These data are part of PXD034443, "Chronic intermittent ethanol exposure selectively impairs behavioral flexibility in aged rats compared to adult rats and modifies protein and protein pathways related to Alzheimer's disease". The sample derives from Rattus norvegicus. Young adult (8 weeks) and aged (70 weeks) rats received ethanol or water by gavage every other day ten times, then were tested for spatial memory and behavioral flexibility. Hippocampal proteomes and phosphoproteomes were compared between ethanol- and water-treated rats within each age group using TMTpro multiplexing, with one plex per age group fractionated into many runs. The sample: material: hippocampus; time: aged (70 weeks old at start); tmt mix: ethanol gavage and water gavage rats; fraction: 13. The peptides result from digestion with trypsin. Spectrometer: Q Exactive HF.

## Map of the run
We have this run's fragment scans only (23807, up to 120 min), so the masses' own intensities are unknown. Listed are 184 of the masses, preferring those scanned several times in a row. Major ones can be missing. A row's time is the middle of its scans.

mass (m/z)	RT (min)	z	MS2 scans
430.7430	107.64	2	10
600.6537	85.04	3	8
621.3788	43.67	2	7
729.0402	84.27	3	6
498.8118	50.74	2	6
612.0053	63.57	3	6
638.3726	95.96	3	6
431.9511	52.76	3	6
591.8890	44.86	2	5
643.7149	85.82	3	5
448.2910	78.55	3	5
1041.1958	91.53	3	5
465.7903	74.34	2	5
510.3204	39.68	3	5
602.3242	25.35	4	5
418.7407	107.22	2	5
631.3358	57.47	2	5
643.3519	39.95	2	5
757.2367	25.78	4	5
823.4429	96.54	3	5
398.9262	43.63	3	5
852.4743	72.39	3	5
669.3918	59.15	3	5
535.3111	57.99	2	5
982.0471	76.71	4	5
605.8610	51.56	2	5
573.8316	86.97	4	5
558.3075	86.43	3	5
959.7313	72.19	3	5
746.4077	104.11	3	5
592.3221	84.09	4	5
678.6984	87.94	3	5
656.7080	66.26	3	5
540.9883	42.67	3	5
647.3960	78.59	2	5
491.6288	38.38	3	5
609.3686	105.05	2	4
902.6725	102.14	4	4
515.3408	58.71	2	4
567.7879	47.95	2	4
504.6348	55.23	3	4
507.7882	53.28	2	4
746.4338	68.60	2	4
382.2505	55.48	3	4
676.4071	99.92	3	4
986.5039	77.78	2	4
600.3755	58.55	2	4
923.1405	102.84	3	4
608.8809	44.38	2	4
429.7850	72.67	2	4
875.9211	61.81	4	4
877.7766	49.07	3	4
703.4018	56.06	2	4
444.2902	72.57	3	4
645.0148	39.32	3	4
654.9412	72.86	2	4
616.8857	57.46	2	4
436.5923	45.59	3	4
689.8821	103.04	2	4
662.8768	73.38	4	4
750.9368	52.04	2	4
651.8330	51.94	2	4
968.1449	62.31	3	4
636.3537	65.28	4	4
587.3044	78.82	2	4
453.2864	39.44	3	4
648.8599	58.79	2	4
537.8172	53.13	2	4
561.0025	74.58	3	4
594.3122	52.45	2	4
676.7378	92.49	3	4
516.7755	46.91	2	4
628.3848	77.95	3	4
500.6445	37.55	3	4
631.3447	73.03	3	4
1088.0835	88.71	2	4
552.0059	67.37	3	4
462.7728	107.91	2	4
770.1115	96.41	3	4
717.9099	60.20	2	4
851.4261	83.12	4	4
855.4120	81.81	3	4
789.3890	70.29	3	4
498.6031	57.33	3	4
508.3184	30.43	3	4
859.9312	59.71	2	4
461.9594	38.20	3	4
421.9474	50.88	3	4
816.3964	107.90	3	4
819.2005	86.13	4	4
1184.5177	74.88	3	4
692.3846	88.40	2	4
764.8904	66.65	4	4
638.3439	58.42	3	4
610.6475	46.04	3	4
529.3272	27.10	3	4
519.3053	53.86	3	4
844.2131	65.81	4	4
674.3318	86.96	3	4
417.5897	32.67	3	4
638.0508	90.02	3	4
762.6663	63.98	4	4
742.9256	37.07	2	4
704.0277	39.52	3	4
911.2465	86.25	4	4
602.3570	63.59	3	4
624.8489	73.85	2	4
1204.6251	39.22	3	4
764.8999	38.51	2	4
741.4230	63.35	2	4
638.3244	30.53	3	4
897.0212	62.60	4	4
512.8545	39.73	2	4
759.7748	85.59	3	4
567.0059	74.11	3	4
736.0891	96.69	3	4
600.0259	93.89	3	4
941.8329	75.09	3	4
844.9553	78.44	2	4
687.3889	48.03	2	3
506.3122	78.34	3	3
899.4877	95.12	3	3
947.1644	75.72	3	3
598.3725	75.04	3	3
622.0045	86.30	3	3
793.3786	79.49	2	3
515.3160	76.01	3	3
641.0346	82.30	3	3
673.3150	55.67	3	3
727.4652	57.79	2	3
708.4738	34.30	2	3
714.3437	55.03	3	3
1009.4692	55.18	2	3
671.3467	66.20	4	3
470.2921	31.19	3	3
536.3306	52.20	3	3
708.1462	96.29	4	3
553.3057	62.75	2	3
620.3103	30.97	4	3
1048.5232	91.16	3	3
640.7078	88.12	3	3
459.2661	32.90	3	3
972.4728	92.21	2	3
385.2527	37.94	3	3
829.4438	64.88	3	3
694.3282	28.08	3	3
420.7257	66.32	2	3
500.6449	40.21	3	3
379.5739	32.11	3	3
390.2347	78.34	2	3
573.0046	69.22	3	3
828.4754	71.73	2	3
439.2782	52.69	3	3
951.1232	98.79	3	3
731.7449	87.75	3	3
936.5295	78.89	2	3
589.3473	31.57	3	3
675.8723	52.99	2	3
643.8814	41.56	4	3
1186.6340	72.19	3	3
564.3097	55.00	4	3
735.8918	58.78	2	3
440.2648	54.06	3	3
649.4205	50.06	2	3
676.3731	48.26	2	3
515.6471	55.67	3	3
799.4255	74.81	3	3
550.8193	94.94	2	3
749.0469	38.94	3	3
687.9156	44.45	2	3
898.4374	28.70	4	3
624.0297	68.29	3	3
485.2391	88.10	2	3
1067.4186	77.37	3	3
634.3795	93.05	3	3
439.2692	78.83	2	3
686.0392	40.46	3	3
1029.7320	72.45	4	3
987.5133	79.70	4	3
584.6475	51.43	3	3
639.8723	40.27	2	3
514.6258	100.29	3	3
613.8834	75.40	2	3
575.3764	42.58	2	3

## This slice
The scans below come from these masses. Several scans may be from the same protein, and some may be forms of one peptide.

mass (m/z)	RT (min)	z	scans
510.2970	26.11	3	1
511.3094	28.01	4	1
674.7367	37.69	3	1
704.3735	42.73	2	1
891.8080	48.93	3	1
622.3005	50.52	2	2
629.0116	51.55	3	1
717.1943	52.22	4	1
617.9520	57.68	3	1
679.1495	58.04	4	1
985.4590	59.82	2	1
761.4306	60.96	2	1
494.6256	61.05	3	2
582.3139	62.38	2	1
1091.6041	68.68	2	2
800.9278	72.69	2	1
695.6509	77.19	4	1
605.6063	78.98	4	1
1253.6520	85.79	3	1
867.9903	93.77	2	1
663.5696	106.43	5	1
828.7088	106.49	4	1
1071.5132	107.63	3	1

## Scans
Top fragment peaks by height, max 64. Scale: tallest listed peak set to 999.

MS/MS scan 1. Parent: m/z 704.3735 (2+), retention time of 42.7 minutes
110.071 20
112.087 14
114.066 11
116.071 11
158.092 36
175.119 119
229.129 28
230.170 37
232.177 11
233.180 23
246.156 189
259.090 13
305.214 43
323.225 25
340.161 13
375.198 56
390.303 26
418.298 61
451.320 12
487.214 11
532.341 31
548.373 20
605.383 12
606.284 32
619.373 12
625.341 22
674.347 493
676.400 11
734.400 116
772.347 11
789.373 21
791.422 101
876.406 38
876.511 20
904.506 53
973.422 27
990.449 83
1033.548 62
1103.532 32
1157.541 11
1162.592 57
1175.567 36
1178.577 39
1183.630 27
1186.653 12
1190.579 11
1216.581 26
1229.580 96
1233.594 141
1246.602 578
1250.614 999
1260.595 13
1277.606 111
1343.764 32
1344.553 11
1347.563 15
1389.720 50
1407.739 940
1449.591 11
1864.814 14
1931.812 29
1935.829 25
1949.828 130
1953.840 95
Ions assigned: 175.119 [y_1 +R]; 246.156 [y_2 +A]; 375.198 [y_3 +E]; 674.347 [y_6 +GLE]; 789.373 [y_7 +D]; 876.406 [y_8 +S]; 990.449 [y_9 +N]; 418.298 [b_1 +[TMTpro]-L]; 532.341 [b_2 +N]; 619.373 [b_3 +S]; 734.400 [b_4 +D]; 791.422 [b_5 +G]; 904.506 [b_6 +L]; 1033.548 [b_7 +E]; 1162.592 [b_8 +E]; 158.092 [y_1-NH3]; 229.129 [y_2-NH3]; 487.214 [y_4-NH3]; 772.347 [y_7-NH3]; 973.422 [y_9-NH3]; 390.303 [a_1]; 876.511 [a_6]; 1407.739 [p]; 112.087 [immonium R-NH3]; 305.214 [whole tag]
Ranked matches:
- [TMTpro]-LNSDGLEEAR: 99%

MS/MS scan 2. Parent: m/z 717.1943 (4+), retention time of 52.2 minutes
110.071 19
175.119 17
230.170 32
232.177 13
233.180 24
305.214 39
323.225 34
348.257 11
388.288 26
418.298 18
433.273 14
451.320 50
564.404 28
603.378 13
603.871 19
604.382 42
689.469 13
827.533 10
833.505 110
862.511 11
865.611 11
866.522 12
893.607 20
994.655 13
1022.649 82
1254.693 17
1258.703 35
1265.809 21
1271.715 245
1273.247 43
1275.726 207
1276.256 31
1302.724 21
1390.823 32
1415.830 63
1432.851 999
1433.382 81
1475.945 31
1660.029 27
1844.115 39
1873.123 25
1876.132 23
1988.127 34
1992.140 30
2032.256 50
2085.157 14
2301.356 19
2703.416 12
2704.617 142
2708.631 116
Ions assigned: 451.320 [y_1 +K[TMTpro]]; 564.404 [y_2 +I]; 833.505 [y_5 +PGD]; 1265.809 [y_6 +K[TMTpro]]; 1475.945 [y_8 +PI]; 1660.029 [y_10 +PS]; 1844.115 [y_12 +PS]; 893.607 [b_3 +[TMTpro]-K[TMTpro]GV]; 1022.649 [b_4 +E]; 603.871 [b_6++ +PS]; 1390.823 [b_8 +PS]; 865.611 [a_3]; 994.655 [a_4]; 1433.382 [p++]; 305.214 [whole tag]
Ranked matches:
- [TMTpro]-K[TMTpro]GVEPSPSPIK[TMTpro]PGDIK[TMTpro]: 99%

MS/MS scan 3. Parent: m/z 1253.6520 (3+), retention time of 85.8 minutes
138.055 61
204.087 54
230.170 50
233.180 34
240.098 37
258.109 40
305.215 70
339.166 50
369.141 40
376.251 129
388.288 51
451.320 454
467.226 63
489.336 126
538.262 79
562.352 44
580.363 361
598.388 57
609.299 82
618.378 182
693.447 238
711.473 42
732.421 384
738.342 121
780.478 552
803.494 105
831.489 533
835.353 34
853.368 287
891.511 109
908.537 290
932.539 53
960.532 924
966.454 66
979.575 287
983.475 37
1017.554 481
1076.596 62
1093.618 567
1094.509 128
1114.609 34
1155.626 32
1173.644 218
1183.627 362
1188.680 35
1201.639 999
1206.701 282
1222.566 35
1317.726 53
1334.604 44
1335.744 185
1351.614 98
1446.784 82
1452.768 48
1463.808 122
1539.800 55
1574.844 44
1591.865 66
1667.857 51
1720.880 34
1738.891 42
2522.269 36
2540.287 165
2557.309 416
Ions assigned: 451.320 [y_1 +K[TMTpro]]; 580.363 [y_2 +E]; 693.447 [y_3 +L]; 780.478 [y_4 +S]; 908.537 [y_5 +Q]; 979.575 [y_6 +A]; 1093.618 [y_7 +N]; 1206.701 [y_8 +I]; 1335.744 [y_9 +E]; 1463.808 [y_10 +Q]; 1591.865 [y_11 +Q]; 2557.309 [y_21]; 376.251 [b_1 +[TMTpro]-A]; 489.336 [b_2 +L]; 618.378 [b_3 +E]; 732.421 [b_4 +N]; 831.489 [b_5 +V]; 960.532 [b_6 +E]; 1017.554 [b_7 +G]; 1114.609 [b_8 +P]; 1201.639 [b_9 +S]; 1452.768 [b_12 +PPG]; 1539.800 [b_13 +S]; 1667.857 [b_14 +Q]; 1738.891 [b_15 +A]; 562.352 [y_2-H2O]; 891.511 [y_5-NH3]; 1076.596 [y_7-NH3]; 1317.726 [y_9-H2O]; 1446.784 [y_10-NH3]; 1574.844 [y_11-NH3]; 2540.287 [y_21-NH3]; 1183.627 [b_9-H2O]; 1720.880 [b_15-H2O]; 803.494 [a_5]; 932.539 [a_6]; 1173.644 [a_9]; 240.098 [QE-H2O internal]; 258.109 [QE internal]; 339.166 [GPSP internal]; 467.226 [PPGSQ internal]; 538.262 [PPGSQA internal]; 305.215 [whole tag]
Ranked matches:
- [TMTpro]-ALENVEGPSPPGSQAAEDLQQEINAQSLEK[TMTpro] with an M+1 precursor: 99%

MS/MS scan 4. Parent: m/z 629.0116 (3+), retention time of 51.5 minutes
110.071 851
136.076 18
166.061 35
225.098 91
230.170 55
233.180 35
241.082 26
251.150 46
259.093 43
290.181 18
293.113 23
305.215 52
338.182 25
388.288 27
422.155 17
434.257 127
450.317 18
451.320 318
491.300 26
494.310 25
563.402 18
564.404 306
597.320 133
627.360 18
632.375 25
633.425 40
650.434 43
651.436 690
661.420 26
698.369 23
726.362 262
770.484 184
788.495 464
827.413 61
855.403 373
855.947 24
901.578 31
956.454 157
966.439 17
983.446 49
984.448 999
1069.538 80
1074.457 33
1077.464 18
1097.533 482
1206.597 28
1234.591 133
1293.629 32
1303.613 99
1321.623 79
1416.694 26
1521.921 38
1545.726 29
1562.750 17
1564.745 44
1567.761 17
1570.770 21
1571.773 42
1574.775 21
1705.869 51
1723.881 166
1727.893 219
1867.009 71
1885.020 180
Ions assigned: 451.320 [y_1 +K[TMTpro]]; 564.404 [y_2 +L]; 651.436 [y_3 +S]; 788.495 [y_4 +H]; 901.578 [y_5 +I]; 434.257 [b_1 +[TMTpro]-E]; 597.320 [b_2 +Y]; 726.362 [b_3 +E]; 855.403 [b_4 +E]; 984.448 [b_5 +E]; 1097.533 [b_6 +I]; 1234.591 [b_7 +H]; 1321.623 [b_8 +S]; 633.425 [y_3-H2O]; 770.484 [y_4-H2O]; 966.439 [b_5-H2O]; 1303.613 [b_8-H2O]; 1416.694 [b_9-H2O]; 698.369 [a_3]; 827.413 [a_4]; 956.454 [a_5]; 1069.538 [a_6]; 1206.597 [a_7]; 1293.629 [a_8]; 1885.020 [p]; 225.098 [HS internal]; 241.082 [EE-H2O internal]; 251.150 [IH internal]; 259.093 [EE internal]; 293.113 [YE internal]; 338.182 [IHS internal]; 422.155 [YEE internal]; 110.071 [immonium H]; 136.076 [immonium Y]; 305.215 [whole tag]
Ranked matches:
- [TMTpro]-EYEEEIHSLK[TMTpro]: 99%

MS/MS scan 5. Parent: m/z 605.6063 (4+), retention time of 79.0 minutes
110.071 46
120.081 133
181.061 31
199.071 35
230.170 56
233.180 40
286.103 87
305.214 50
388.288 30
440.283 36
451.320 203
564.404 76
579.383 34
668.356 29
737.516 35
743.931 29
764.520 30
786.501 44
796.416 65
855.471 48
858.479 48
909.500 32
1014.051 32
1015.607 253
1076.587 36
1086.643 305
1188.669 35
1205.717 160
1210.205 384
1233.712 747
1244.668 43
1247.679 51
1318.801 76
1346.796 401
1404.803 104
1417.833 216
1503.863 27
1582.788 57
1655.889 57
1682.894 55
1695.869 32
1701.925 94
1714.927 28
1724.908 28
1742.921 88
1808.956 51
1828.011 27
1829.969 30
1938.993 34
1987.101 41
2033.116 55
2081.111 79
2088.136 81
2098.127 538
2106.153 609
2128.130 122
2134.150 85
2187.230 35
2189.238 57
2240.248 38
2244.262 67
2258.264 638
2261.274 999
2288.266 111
Ions assigned: 451.320 [y_1 +K[TMTpro]]; 564.404 [y_2 +I]; 764.520 [y_4 +SL]; 1404.803 [y_10]; 1682.894 [y_12 +YD]; 737.516 [b_1 +[TMTpro]-K[TMTpro]]; 1015.607 [b_3 +YD]; 1086.643 [b_4 +A]; 1233.712 [b_5 +F]; 1346.796 [b_6 +L]; 1417.833 [b_7 +A]; 1655.889 [b_9 +SE[Cation:Na]]; 1742.921 [b_10 +S]; 743.931 [b_8-H2O++]; 1724.908 [b_10-H2O]; 1205.717 [a_5]; 1318.801 [a_6]; 1714.927 [a_10]; 1210.205 [p++]; 120.081 [immonium F]; 305.214 [whole tag]
Ranked matches:
- [TMTpro]-K[TMTpro]YDAFLASESLIK[TMTpro], carrying a sodium ion in place of a proton (+21.982 Da) at an undetermined site: 90%

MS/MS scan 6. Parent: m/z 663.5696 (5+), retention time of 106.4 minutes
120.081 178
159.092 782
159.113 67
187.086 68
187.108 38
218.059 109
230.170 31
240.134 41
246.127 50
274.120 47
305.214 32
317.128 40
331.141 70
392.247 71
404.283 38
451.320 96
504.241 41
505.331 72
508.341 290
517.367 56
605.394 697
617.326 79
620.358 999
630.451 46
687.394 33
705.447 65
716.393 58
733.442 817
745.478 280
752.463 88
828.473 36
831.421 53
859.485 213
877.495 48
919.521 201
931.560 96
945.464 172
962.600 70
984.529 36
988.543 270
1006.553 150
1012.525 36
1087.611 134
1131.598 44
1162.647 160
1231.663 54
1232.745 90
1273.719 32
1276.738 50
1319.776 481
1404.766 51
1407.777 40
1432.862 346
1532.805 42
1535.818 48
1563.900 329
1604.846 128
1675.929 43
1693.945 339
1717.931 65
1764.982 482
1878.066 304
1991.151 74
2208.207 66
Ions assigned: 451.320 [y_1 +K[TMTpro]]; 508.341 [y_2 +G]; 605.394 [y_3 +P]; 752.463 [y_4 +F]; 962.600 [y_6 +PI]; 1232.745 [y_8 +NR]; 1319.776 [y_9 +S]; 1432.862 [y_10 +L]; 1563.900 [y_11 +M]; 392.247 [b_1 +[TMTpro]-S]; 505.331 [b_2 +I]; 620.358 [b_3 +D]; 733.442 [b_4 +I]; 919.521 [b_5 +W]; 1006.553 [b_6 +S]; 1162.647 [b_8 +VG]; 1675.929 [y_12-NH3]; 988.543 [b_6-H2O]; 1087.611 [b_7-H2O]; 705.447 [a_4]; 159.113 [SV-CO internal]; 187.108 [SV internal]; 218.059 [GC[Carbamidomethyl] internal]; 274.120 [WS internal]; 317.128 [VGC[Carbamidomethyl] internal]; 331.141 [GC[Carbamidomethyl]I internal]; 120.081 [immonium F]; 159.092 [immonium W]; 305.214 [whole tag]
Ranked matches:
- [TMTpro]-SIDIWSVGC[Carbamidomethyl]ILAEMLSNRPIFPGK[TMTpro] with an M+2 precursor: 99%

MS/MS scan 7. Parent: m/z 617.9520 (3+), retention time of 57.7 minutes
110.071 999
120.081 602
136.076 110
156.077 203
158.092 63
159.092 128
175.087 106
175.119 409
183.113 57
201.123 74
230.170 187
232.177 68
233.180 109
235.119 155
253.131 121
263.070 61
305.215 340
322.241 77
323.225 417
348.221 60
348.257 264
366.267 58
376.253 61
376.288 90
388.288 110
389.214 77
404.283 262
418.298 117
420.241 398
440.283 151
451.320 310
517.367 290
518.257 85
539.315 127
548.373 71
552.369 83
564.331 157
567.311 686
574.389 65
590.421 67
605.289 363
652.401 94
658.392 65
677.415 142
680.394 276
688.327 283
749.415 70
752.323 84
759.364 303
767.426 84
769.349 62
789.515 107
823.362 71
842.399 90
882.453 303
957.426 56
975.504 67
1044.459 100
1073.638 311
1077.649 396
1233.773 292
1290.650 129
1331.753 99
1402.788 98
Ions assigned: 175.119 [y_1 +R]; 389.214 [y_3 +VD]; 518.257 [y_4 +E]; 605.289 [y_5 +S]; 752.323 [y_6 +M[Oxidation]]; 823.362 [y_7 +A]; 420.241 [b_1 +[TMTpro]-D]; 567.311 [b_2 +F]; 680.394 [b_3 +L]; 767.426 [b_4 +S]; 882.453 [b_5 +D]; 158.092 [y_1-NH3]; 688.327 [y_6-CH4SO]; 759.364 [y_7-CH4SO]; 749.415 [b_4-H2O]; 539.315 [a_2]; 652.401 [a_3]; 120.081 [immonium F]; 305.215 [whole tag]
Ranked matches:
- [TMTpro]-DFLSDM[Oxidation]AM[Oxidation]SEVDR: 99%

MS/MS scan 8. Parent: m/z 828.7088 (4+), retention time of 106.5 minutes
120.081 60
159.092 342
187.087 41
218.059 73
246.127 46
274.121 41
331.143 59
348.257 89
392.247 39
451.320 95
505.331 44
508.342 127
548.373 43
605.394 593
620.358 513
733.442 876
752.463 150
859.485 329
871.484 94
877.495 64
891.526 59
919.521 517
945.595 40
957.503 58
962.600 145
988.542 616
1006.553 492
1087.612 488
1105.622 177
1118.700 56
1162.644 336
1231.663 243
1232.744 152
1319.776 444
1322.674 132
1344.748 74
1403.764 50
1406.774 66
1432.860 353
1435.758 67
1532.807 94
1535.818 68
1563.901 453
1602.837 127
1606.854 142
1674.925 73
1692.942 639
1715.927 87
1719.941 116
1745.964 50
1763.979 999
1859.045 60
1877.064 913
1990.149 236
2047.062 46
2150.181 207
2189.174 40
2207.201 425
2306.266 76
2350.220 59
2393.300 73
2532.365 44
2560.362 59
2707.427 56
Ions assigned: 451.320 [y_1 +K[TMTpro]]; 508.342 [y_2 +G]; 605.394 [y_3 +P]; 752.463 [y_4 +F]; 962.600 [y_6 +PI]; 1118.700 [y_7 +R]; 1232.744 [y_8 +N]; 1319.776 [y_9 +S]; 1432.860 [y_10 +L]; 1563.901 [y_11 +M]; 1692.942 [y_12 +E]; 1763.979 [y_13 +A]; 1877.064 [y_14 +L]; 1990.149 [y_15 +I]; 2150.181 [y_16 +C[Carbamidomethyl]]; 2207.201 [y_17 +G]; 2306.266 [y_18 +V]; 2393.300 [y_19 +S]; 392.247 [b_1 +[TMTpro]-S]; 505.331 [b_2 +I]; 620.358 [b_3 +D]; 733.442 [b_4 +I]; 919.521 [b_5 +W]; 1006.553 [b_6 +S]; 1105.622 [b_7 +V]; 1162.644 [b_8 +G]; 1322.674 [b_9 +C[Carbamidomethyl]]; 1435.758 [b_10 +I]; 2350.220 [b_18]; 2560.362 [b_20 +PI]; 2707.427 [b_21 +F]; 1674.925 [y_12-H2O]; 1745.964 [y_13-H2O]; 1859.045 [y_14-H2O]; 2189.174 [y_17-H2O]; 988.542 [b_6-H2O]; 1087.612 [b_7-H2O]; 891.526 [a_5]; 2532.365 [a_20]; 218.059 [GC[Carbamidomethyl] internal]; 274.121 [WS internal]; 331.143 [GC[Carbamidomethyl]I internal]; 120.081 [immonium F]; 159.092 [immonium W]
Ranked matches:
- [TMTpro]-SIDIWSVGC[Carbamidomethyl]ILAEMLSNRPIFPGK[TMTpro]: 99%

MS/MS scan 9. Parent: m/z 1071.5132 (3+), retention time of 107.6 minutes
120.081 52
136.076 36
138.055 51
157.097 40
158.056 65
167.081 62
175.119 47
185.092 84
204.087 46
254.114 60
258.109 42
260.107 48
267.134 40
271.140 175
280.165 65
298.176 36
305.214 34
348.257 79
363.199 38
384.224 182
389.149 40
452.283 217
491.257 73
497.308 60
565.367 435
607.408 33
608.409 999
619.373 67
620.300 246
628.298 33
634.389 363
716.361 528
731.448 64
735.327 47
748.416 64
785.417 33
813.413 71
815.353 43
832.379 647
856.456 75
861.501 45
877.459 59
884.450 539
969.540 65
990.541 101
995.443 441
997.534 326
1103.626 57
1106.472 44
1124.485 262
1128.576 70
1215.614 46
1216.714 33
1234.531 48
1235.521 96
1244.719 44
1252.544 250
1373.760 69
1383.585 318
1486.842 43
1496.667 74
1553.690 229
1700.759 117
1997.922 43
Ions assigned: 175.119 [y_1 +R]; 363.199 [y_3 +TS]; 491.257 [y_4 +Q]; 620.300 [y_5 +E]; 735.327 [y_6 +D]; 832.379 [y_7 +P]; 995.443 [y_8 +Y]; 1124.485 [y_9 +E]; 1252.544 [y_10 +Q]; 1383.585 [y_11 +M]; 1496.667 [y_12 +L]; 1553.690 [y_13 +G]; 1700.759 [y_14 +F]; 1997.922 [y_17 +PSL]; 452.283 [b_1 +[TMTpro]-F]; 565.367 [b_2 +L]; 716.361 [b_3 +C[Trioxidation]]; 813.413 [b_4 +P]; 884.450 [b_5 +A]; 997.534 [b_6 +I]; 1128.576 [b_7 +M]; 1215.614 [b_8 +S]; 815.353 [y_7-NH3]; 1106.472 [y_9-H2O]; 1234.531 [y_10-H2O]; 1235.521 [y_10-NH3]; 785.417 [a_4]; 856.456 [a_5]; 969.540 [a_6]; 157.097 [SP-CO internal]; 167.081 [SP-H2O internal]; 185.092 [SP internal]; 258.109 [QE internal]; 260.107 [MQ internal]; 280.165 [PSL-H2O internal]; 298.176 [PSL internal]; 389.149 [MQE internal]; 120.081 [immonium F]; 136.076 [immonium Y]; 305.214 [whole tag]
Ranked matches:
- [TMTpro]-FLC[Trioxidation]PAIMSPSLFGLMQEYPDEQTSR: 90%

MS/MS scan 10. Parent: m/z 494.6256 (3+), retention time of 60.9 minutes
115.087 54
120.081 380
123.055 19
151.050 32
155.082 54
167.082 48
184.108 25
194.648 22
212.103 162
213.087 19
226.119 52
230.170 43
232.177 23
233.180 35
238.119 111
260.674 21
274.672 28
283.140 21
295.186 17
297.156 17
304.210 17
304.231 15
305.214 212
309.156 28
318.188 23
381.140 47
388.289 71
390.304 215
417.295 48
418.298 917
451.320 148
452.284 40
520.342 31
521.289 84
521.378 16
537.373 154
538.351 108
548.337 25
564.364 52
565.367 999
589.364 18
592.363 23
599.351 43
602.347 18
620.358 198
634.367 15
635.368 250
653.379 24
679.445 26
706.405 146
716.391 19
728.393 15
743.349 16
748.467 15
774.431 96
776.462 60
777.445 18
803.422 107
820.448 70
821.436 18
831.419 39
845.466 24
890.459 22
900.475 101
Ions assigned: none
Ranked matches: no confident match

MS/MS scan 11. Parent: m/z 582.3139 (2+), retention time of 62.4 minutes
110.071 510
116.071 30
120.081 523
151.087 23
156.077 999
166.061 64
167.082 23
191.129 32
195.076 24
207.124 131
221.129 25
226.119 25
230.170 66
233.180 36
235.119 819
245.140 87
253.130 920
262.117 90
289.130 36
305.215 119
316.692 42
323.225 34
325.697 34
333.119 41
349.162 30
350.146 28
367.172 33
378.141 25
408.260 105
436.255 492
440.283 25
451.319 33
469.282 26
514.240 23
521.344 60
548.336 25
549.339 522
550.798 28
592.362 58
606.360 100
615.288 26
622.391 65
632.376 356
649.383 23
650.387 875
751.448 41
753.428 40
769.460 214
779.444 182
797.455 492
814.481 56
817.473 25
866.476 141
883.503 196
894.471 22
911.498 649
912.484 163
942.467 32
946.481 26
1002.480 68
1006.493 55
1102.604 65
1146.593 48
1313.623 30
Ions assigned: 156.077 [y_1 +H]; 253.130 [y_2 +P]; 367.172 [y_3 +N]; 514.240 [y_4 +F]; 615.288 [y_5 +T]; 436.255 [b_1 +[TMTpro]-M]; 549.339 [b_2 +L]; 650.387 [b_3 +T]; 797.455 [b_4 +F]; 911.498 [b_5 +N]; 235.119 [y_2-H2O]; 349.162 [y_3-H2O]; 350.146 [y_3-NH3]; 632.376 [b_3-H2O]; 779.444 [b_4-H2O]; 894.471 [b_5-NH3]; 408.260 [a_1]; 521.344 [a_2]; 622.391 [a_3]; 769.460 [a_4]; 883.503 [a_5]; 262.117 [FN internal]; 110.071 [immonium H]; 120.081 [immonium F]; 305.215 [whole tag]
Ranked matches:
- [TMTpro]-MLTFNPH: 99%

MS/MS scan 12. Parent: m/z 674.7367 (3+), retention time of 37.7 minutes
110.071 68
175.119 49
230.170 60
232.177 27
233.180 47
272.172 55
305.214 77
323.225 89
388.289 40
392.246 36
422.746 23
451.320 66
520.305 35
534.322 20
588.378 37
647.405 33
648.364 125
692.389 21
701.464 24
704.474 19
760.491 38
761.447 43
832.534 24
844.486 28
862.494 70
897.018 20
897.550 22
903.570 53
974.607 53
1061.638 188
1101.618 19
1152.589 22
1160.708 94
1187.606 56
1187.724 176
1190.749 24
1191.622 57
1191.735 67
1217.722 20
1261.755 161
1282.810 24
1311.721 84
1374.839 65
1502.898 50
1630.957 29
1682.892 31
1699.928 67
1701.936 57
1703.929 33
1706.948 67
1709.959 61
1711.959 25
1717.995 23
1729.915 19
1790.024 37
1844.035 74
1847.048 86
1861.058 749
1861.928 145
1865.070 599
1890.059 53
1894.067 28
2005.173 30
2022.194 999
Ions assigned: 175.119 [y_1 +R]; 272.172 [y_2 +P]; 704.474 [y_3 +K[TMTpro]]; 832.534 [y_4 +Q]; 903.570 [y_5 +A]; 974.607 [y_6 +A]; 1061.638 [y_7 +S]; 1160.708 [y_8 +V]; 1261.755 [y_9 +T]; 1374.839 [y_10 +L]; 1502.898 [y_11 +Q]; 1630.957 [y_12 +Q]; 392.246 [b_1 +[TMTpro]-S]; 520.305 [b_2 +Q]; 648.364 [b_3 +Q]; 761.447 [b_4 +L]; 862.494 [b_5 +T]; 844.486 [b_5-H2O]; 1101.618 [b_8-H2O]; 2022.194 [p]; 305.214 [whole tag]
Ranked matches:
- [TMTpro]-SQQLTVSAAQK[TMTpro]PR: 99%

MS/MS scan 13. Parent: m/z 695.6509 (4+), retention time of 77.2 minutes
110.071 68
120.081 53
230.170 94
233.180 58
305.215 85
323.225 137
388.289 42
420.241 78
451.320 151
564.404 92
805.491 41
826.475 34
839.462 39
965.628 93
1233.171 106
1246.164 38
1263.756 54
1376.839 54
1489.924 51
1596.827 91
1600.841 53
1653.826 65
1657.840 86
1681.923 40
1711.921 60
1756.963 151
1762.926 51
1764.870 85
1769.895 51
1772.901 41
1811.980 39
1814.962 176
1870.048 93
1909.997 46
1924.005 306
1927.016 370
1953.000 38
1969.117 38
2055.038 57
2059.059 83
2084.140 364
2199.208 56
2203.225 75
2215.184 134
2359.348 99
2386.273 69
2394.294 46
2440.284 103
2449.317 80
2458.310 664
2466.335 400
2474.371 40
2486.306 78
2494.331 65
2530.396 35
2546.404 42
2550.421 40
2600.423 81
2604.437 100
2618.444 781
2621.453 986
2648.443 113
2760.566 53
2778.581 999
Ions assigned: 451.320 [y_1 +K[TMTpro]]; 564.404 [y_2 +L]; 1814.962 [y_13]; 420.241 [b_1 +[TMTpro]-D]; 965.628 [b_3 +LK[TMTpro]]; 1263.756 [b_6 +PSN]; 1376.839 [b_7 +L]; 1489.924 [b_8 +L]; 305.215 [whole tag]
Ranked matches:
- [TMTpro]-DLK[TMTpro]PSNLLLNTTC[Carbamidomethyl]DLK[TMTpro] with a sodium ion in place of a proton (+21.982 Da); the site is not settled: 25%
- [TMTpro]-DLK[TMTpro]PSNLLINTTC[Carbamidomethyl]DLK[TMTpro], carrying a sodium ion in place of a proton (+21.982 Da) at an undetermined site: 15%

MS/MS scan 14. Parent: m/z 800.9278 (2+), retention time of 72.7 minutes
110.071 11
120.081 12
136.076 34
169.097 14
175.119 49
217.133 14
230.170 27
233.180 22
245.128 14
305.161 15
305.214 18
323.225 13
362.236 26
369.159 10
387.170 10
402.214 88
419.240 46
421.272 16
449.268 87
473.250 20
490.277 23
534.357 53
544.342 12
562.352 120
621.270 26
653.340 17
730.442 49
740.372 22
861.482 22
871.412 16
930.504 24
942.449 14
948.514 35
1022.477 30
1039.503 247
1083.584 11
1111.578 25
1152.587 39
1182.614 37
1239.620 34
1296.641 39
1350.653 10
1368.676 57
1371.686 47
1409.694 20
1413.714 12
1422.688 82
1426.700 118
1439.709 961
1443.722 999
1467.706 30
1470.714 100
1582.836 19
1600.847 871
Ions assigned: 175.119 [y_1 +R]; 419.240 [y_3 +PF]; 490.277 [y_4 +A]; 653.340 [y_5 +Y]; 740.372 [y_6 +S]; 871.412 [y_7 +M]; 942.449 [y_8 +A]; 1039.503 [y_9 +P]; 1152.587 [y_10 +I]; 1239.620 [y_11 +S]; 362.236 [b_1 +[TMTpro]-G]; 449.268 [b_2 +S]; 562.352 [b_3 +I]; 730.442 [b_5 +PA]; 861.482 [b_6 +M]; 948.514 [b_7 +S]; 1111.578 [b_8 +Y]; 1182.614 [b_9 +A]; 305.161 [y_2-NH3]; 402.214 [y_3-NH3]; 473.250 [y_4-NH3]; 1022.477 [y_9-NH3]; 544.342 [b_3-H2O]; 930.504 [b_7-H2O]; 421.272 [a_2]; 534.357 [a_3]; 1083.584 [a_8]; 1600.847 [p]; 387.170 [PAMS internal]; 621.270 [PAMSYA internal]; 120.081 [immonium F]; 136.076 [immonium Y]; 305.214 [whole tag]
Ranked matches:
- [TMTpro]-GSIPAMSYAPFR: 99%

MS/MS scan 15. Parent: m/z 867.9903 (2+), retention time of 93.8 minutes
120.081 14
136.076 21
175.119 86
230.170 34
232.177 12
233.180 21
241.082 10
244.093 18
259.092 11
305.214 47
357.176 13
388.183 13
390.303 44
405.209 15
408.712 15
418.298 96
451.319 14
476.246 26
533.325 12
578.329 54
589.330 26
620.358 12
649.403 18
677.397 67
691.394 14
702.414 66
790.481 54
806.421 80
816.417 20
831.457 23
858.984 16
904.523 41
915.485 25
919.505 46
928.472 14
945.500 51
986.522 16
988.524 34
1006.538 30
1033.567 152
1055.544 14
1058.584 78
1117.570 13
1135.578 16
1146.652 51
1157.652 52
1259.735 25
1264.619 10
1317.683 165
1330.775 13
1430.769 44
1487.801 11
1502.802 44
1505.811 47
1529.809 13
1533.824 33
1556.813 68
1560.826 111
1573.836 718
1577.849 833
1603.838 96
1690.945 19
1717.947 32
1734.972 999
Ions assigned: 175.119 [y_1 +R]; 405.209 [y_3 +TE]; 476.246 [y_4 +A]; 589.330 [y_5 +L]; 702.414 [y_6 +I]; 831.457 [y_7 +E]; 945.500 [y_8 +N]; 1058.584 [y_9 +L]; 1157.652 [y_10 +V]; 1317.683 [y_11 +C[Carbamidomethyl]]; 418.298 [b_1 +[TMTpro]-L]; 578.329 [b_2 +C[Carbamidomethyl]]; 677.397 [b_3 +V]; 790.481 [b_4 +L]; 904.523 [b_5 +N]; 1033.567 [b_6 +E]; 1146.652 [b_7 +I]; 1259.735 [b_8 +L]; 1330.775 [b_9 +A]; 388.183 [y_3-NH3]; 928.472 [y_8-NH3]; 390.303 [a_1]; 649.403 [a_3]; 858.984 [p-H2O++]; 1734.972 [p]; 357.176 [LNE internal]; 305.214 [whole tag]
Ranked matches:
- [TMTpro]-LC[Carbamidomethyl]VLNEILATER: 99%

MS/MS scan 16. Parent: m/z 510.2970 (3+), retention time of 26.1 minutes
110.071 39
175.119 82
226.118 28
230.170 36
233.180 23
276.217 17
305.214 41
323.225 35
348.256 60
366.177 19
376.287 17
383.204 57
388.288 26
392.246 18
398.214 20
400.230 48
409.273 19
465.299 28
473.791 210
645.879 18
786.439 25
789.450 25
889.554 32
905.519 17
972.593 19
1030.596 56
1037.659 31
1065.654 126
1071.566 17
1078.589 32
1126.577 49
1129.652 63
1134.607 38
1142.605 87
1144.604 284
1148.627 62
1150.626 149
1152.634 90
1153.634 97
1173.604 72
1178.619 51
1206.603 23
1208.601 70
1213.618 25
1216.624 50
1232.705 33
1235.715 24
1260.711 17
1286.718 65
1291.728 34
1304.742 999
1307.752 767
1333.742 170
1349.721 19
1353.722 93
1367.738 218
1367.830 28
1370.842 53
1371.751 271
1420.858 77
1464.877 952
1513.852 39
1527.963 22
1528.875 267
Ions assigned: 175.119 [y_1 +R]; 400.230 [y_3 +PQ]; 889.554 [y_5 +GK[TMTpro]]; 392.246 [b_1 +[TMTpro]-S]; 1129.652 [b_5]; 383.204 [y_3-NH3]; 972.593 [y_6-CH4SO]; 1065.654 [b_5-CH4SO]; 465.299 [a_2]; 1528.875 [p]; 305.214 [whole tag]
Ranked matches:
- [TMTpro]-STM[Oxidation]GK[TMTpro]PQR: 90%

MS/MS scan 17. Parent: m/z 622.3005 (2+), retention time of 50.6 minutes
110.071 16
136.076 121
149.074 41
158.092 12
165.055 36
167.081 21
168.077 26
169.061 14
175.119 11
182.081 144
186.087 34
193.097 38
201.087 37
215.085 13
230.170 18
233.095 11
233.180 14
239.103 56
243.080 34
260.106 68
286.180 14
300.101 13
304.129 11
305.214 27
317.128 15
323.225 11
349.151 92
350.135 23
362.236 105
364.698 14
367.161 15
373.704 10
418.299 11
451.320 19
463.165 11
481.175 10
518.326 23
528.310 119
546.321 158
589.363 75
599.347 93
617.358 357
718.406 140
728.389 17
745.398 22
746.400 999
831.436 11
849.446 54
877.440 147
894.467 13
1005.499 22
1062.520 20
Ions assigned: 182.081 [y_1 +Y]; 239.103 [y_2 +G]; 367.161 [y_3 +Q]; 362.236 [b_1 +[TMTpro]-G]; 546.321 [b_3 +PS]; 617.358 [b_4 +A]; 746.400 [b_5 +E]; 877.440 [b_6 +M]; 1005.499 [b_7 +Q]; 1062.520 [b_8 +G]; 349.151 [y_3-H2O]; 350.135 [y_3-NH3]; 481.175 [y_4-NH3]; 528.310 [b_3-H2O]; 599.347 [b_4-H2O]; 728.389 [b_5-H2O]; 518.326 [a_3]; 589.363 [a_4]; 718.406 [a_5]; 849.446 [a_6]; 158.092 [QG-CO internal]; 186.087 [QG internal]; 201.087 [AE internal]; 260.106 [MQ internal]; 317.128 [MQG internal]; 136.076 [immonium Y]; 305.214 [whole tag]
Ranked matches:
- [TMTpro]-GPSAEMQGY: 99%

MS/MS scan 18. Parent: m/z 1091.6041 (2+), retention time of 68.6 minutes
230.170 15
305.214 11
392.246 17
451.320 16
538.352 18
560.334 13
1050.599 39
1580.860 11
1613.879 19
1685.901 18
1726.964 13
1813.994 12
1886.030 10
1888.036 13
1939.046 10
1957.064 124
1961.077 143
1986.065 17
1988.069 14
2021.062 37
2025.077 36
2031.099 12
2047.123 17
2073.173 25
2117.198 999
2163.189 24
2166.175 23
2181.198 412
Ions assigned: none
Ranked matches: no reliable match

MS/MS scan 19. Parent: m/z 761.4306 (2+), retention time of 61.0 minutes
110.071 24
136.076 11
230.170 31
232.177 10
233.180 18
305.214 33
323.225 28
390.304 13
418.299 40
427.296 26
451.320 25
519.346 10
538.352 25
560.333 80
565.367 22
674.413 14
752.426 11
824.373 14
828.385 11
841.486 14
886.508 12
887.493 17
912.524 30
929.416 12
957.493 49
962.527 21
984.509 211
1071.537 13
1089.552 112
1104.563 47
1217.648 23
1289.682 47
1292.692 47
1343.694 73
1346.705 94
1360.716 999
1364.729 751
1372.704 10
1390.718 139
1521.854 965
Ions assigned: 451.320 [y_1 +K[TMTpro]]; 538.352 [y_2 +S]; 957.493 [y_6]; 1104.563 [y_7 +F]; 418.299 [b_1 +[TMTpro]-L]; 565.367 [b_2 +F]; 984.509 [b_6]; 1071.537 [b_7 +S]; 390.304 [a_1]; 752.426 [p-H2O++]; 1521.854 [p]; 305.214 [whole tag]
Ranked matches:
- [TMTpro]-LFPNADSK[TMTpro] with a sodium ion in place of a proton (+21.982 Da) (unlocalised): 40%

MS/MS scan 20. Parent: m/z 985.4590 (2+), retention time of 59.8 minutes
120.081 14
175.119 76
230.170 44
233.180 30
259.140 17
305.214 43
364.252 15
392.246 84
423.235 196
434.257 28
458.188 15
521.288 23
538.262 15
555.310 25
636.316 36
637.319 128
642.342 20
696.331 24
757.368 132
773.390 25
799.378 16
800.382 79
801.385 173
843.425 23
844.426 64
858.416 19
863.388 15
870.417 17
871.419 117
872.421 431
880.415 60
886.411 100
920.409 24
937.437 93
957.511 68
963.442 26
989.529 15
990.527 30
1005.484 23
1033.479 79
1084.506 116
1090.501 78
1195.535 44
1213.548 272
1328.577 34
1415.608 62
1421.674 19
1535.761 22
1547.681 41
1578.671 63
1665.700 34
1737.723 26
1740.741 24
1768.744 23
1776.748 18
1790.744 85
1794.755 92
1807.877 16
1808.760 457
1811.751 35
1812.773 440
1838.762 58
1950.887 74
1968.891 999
Ions assigned: 175.119 [y_1 +R]; 423.235 [y_3 +FT]; 538.262 [y_4 +D]; 696.331 [y_6 +GT]; 880.415 [y_8 +PS]; 937.437 [y_9 +G]; 1084.506 [y_10 +F]; 1213.548 [y_11 +E]; 1328.577 [y_12 +D]; 1415.608 [y_13 +S]; 1578.671 [y_14 +Y]; 392.246 [b_1 +[TMTpro]-S]; 555.310 [b_2 +Y]; 642.342 [b_3 +S]; 757.368 [b_4 +D]; 886.411 [b_5 +E]; 1033.479 [b_6 +F]; 1090.501 [b_7 +G]; 1547.681 [b_12]; 259.140 [y_2-NH3]; 863.388 [y_8-NH3]; 920.409 [y_9-NH3]; 1195.535 [y_11-H2O]; 364.252 [a_1]; 858.416 [a_5]; 1005.484 [a_6]; 458.188 [PSGTD internal]; 120.081 [immonium F]; 305.214 [whole tag]
Ranked matches:
- [TMTpro]-SYSDEFGPSGTDFTR: 99%

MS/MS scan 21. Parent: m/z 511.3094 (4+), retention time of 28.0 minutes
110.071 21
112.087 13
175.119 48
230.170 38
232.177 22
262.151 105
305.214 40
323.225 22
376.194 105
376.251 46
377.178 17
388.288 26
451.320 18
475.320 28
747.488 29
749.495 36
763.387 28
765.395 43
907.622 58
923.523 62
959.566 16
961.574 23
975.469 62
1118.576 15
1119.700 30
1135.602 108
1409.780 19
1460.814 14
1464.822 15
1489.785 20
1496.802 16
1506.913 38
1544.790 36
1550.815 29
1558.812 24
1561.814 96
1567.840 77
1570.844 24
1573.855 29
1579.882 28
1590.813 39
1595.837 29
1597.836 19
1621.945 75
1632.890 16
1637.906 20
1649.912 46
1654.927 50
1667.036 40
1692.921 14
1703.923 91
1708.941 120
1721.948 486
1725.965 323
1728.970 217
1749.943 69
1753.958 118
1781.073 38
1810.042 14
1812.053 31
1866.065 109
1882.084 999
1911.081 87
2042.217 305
Ions assigned: 175.119 [y_1 +R]; 262.151 [y_2 +S]; 376.194 [y_3 +N]; 923.523 [y_5 +K[TMTpro]D]; 1135.602 [y_7 +PN[Deamidated]]; 376.251 [b_1 +[TMTpro]-A]; 475.320 [b_2 +V]; 907.622 [b_3 +K[TMTpro]]; 1119.700 [b_5 +PN[Deamidated]]; 1667.036 [b_7 +K[TMTpro]D]; 1781.073 [b_8 +N]; 1118.576 [y_7-NH3]; 2042.217 [p]; 112.087 [immonium R-NH3]; 305.214 [whole tag]
Ranked matches:
- [TMTpro]-AVK[TMTpro]PN[Deamidated]K[TMTpro]DNSR: 90%

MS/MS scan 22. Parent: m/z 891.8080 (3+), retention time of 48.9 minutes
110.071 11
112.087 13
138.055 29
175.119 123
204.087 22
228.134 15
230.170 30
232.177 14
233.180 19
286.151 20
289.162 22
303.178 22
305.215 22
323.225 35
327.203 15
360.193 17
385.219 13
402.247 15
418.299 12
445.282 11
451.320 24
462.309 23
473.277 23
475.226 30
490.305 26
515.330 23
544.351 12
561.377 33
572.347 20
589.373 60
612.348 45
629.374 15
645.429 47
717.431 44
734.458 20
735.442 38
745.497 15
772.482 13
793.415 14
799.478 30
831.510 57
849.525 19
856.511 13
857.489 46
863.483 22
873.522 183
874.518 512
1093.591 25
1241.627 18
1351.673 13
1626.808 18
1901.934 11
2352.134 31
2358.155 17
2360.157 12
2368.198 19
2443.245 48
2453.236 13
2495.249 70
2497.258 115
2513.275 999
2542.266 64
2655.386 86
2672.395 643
Ions assigned: none
Ranked matches: unidentified

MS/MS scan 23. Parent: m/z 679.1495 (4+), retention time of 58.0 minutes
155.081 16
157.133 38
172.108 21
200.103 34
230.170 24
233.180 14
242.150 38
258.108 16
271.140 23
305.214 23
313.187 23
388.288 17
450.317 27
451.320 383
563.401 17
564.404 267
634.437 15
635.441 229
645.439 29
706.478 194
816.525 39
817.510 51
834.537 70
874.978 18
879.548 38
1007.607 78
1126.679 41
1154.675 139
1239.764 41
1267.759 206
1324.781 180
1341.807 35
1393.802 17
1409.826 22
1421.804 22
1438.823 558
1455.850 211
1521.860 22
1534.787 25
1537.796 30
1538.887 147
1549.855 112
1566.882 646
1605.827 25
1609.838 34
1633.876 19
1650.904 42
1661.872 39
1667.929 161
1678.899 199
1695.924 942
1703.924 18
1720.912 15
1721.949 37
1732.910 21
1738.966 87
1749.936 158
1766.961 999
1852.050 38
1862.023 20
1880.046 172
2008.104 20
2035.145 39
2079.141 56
Ions assigned: 451.320 [y_1 +K[TMTpro]]; 564.404 [y_2 +I]; 635.441 [y_3 +A]; 706.478 [y_4 +A]; 834.537 [y_5 +Q]; 645.439 [b_3 +[TMTpro]-AIR]; 879.548 [b_5 +PH]; 1007.607 [b_6 +Q]; 1154.675 [b_7 +F]; 1267.759 [b_8 +L]; 1324.781 [b_9 +G]; 1438.823 [b_10 +N]; 1566.882 [b_11 +Q]; 1695.924 [b_12 +E]; 1766.961 [b_13 +A]; 1880.046 [b_14 +I]; 2008.104 [b_15 +Q]; 2079.141 [b_16 +A]; 817.510 [y_5-NH3]; 1421.804 [b_10-NH3]; 1549.855 [b_11-NH3]; 1678.899 [b_12-NH3]; 1749.936 [b_13-NH3]; 874.978 [b_13-H2O++]; 1862.023 [b_14-H2O]; 1126.679 [a_7]; 1239.764 [a_8]; 1538.887 [a_11]; 1667.929 [a_12]; 1738.966 [a_13]; 1852.050 [a_14]; 172.108 [QA-CO internal]; 200.103 [QA internal]; 242.150 [IQ internal]; 258.108 [QE internal]; 271.140 [QAA internal]; 313.187 [AIQ internal]; 305.214 [whole tag]
Ranked matches:
- [TMTpro]-AIRPHQFLGNQEAIQAAIK[TMTpro]: 99%

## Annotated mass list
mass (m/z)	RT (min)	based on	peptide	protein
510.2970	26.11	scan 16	[TMTpro]-STM[Oxidation]GK[TMTpro]PQR	Rpl10a
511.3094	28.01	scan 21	[TMTpro]-AVK[TMTpro]PN[Deamidated]K[TMTpro]DNSR	Syngap1
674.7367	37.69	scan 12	[TMTpro]-SQQLTVSAAQK[TMTpro]PR	Syngap1
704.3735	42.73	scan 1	[TMTpro]-LNSDGLEEAR	Bpgm
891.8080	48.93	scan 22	unknown	-
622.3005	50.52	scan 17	[TMTpro]-GPSAEMQGY	Syngap1
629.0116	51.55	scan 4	[TMTpro]-EYEEEIHSLK[TMTpro]	Syngap1
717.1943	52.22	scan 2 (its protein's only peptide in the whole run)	[TMTpro]-K[TMTpro]GVEPSPSPIK[TMTpro]PGDIK[TMTpro]	Ufd1 (rests on one peptide)
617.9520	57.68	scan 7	[TMTpro]-DFLSDM[Oxidation]AM[Oxidation]SEVDR	Syngap1
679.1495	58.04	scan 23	[TMTpro]-AIRPHQFLGNQEAIQAAIK[TMTpro]	Bpgm
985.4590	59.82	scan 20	[TMTpro]-SYSDEFGPSGTDFTR	Syngap1
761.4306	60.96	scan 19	[TMTpro]-LFPNADSK[TMTpro] with a sodium ion in place of a proton (+21.982 Da); the site is not settled (only a guess)	Mapk1, if the peptide is right
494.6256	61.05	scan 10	unknown	-
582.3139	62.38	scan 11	[TMTpro]-MLTFNPH	Mapk1
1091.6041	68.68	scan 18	unknown	-
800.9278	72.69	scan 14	[TMTpro]-GSIPAMSYAPFR	Syngap1
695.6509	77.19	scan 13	[TMTpro]-DLK[TMTpro]PSNLLLNTTC[Carbamidomethyl]DLK[TMTpro] and a sodium ion in place of a proton (+21.982 Da), position not fixed by the fragments (only a guess)	Mapk1 (or a close relative), if the peptide is right
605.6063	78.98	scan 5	[TMTpro]-K[TMTpro]YDAFLASESLIK[TMTpro] + a sodium ion in place of a proton (+21.982 Da) (site open)	Rpl10a
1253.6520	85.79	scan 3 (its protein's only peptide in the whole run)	[TMTpro]-ALENVEGPSPPGSQAAEDLQQEINAQSLEK[TMTpro] with an M+1 precursor	Prex1 (rests on one peptide)
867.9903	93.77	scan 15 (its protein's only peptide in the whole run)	[TMTpro]-LC[Carbamidomethyl]VLNEILATER	Prex1 (rests on one peptide)
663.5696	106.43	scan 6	[TMTpro]-SIDIWSVGC[Carbamidomethyl]ILAEMLSNRPIFPGK[TMTpro] with an M+2 precursor	Mapk1 (or a close relative)
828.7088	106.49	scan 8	[TMTpro]-SIDIWSVGC[Carbamidomethyl]ILAEMLSNRPIFPGK[TMTpro]	Mapk1 (or a close relative)
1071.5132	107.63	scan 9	[TMTpro]-FLC[Trioxidation]PAIMSPSLFGLMQEYPDEQTSR	Syngap1

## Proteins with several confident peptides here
- Scans 1 and 23: 2 peptides of Phosphoglycerate mutase (Bpgm, Q7TP58). These scans cover residues 30-39 and 332-350 of its 395 residues.
- Scans 3 and 15: 2 peptides of Phosphatidylinositol 3,4,5-trisphosphate-dependent Rac exchanger 1 protein (Prex1, A0A8I6GLR6). These scans cover residues 46-57 and 1458-1487 of its 1646 residues.
- Scans 4, 7, 9, 12, 14, 17, 20 and 21: 8 peptides of Ras/Rap GTPase-activating protein SynGAP (Syngap1, Q9QUH6). These scans cover residues 11-22, 249-258, 463-475, 597-621, 750-758, 1005-1019, 1073-1085 and 1197-1206 of its 1308 residues.
- Scans 5 and 16: 2 peptides of Large ribosomal subunit protein uL1 (Rpl10a, P62907). These scans cover residues 106-118 and 208-215 of its 217 residues.
- Scans 6, 8 and 11: 2 peptides of Mitogen-activated protein kinase 1 (Mapk1, P63086). These scans cover residues 206-229 and 291-297 of its 358 residues. 1 of the peptides could also come from a close relative. Scans 13 and 19 may belong here too.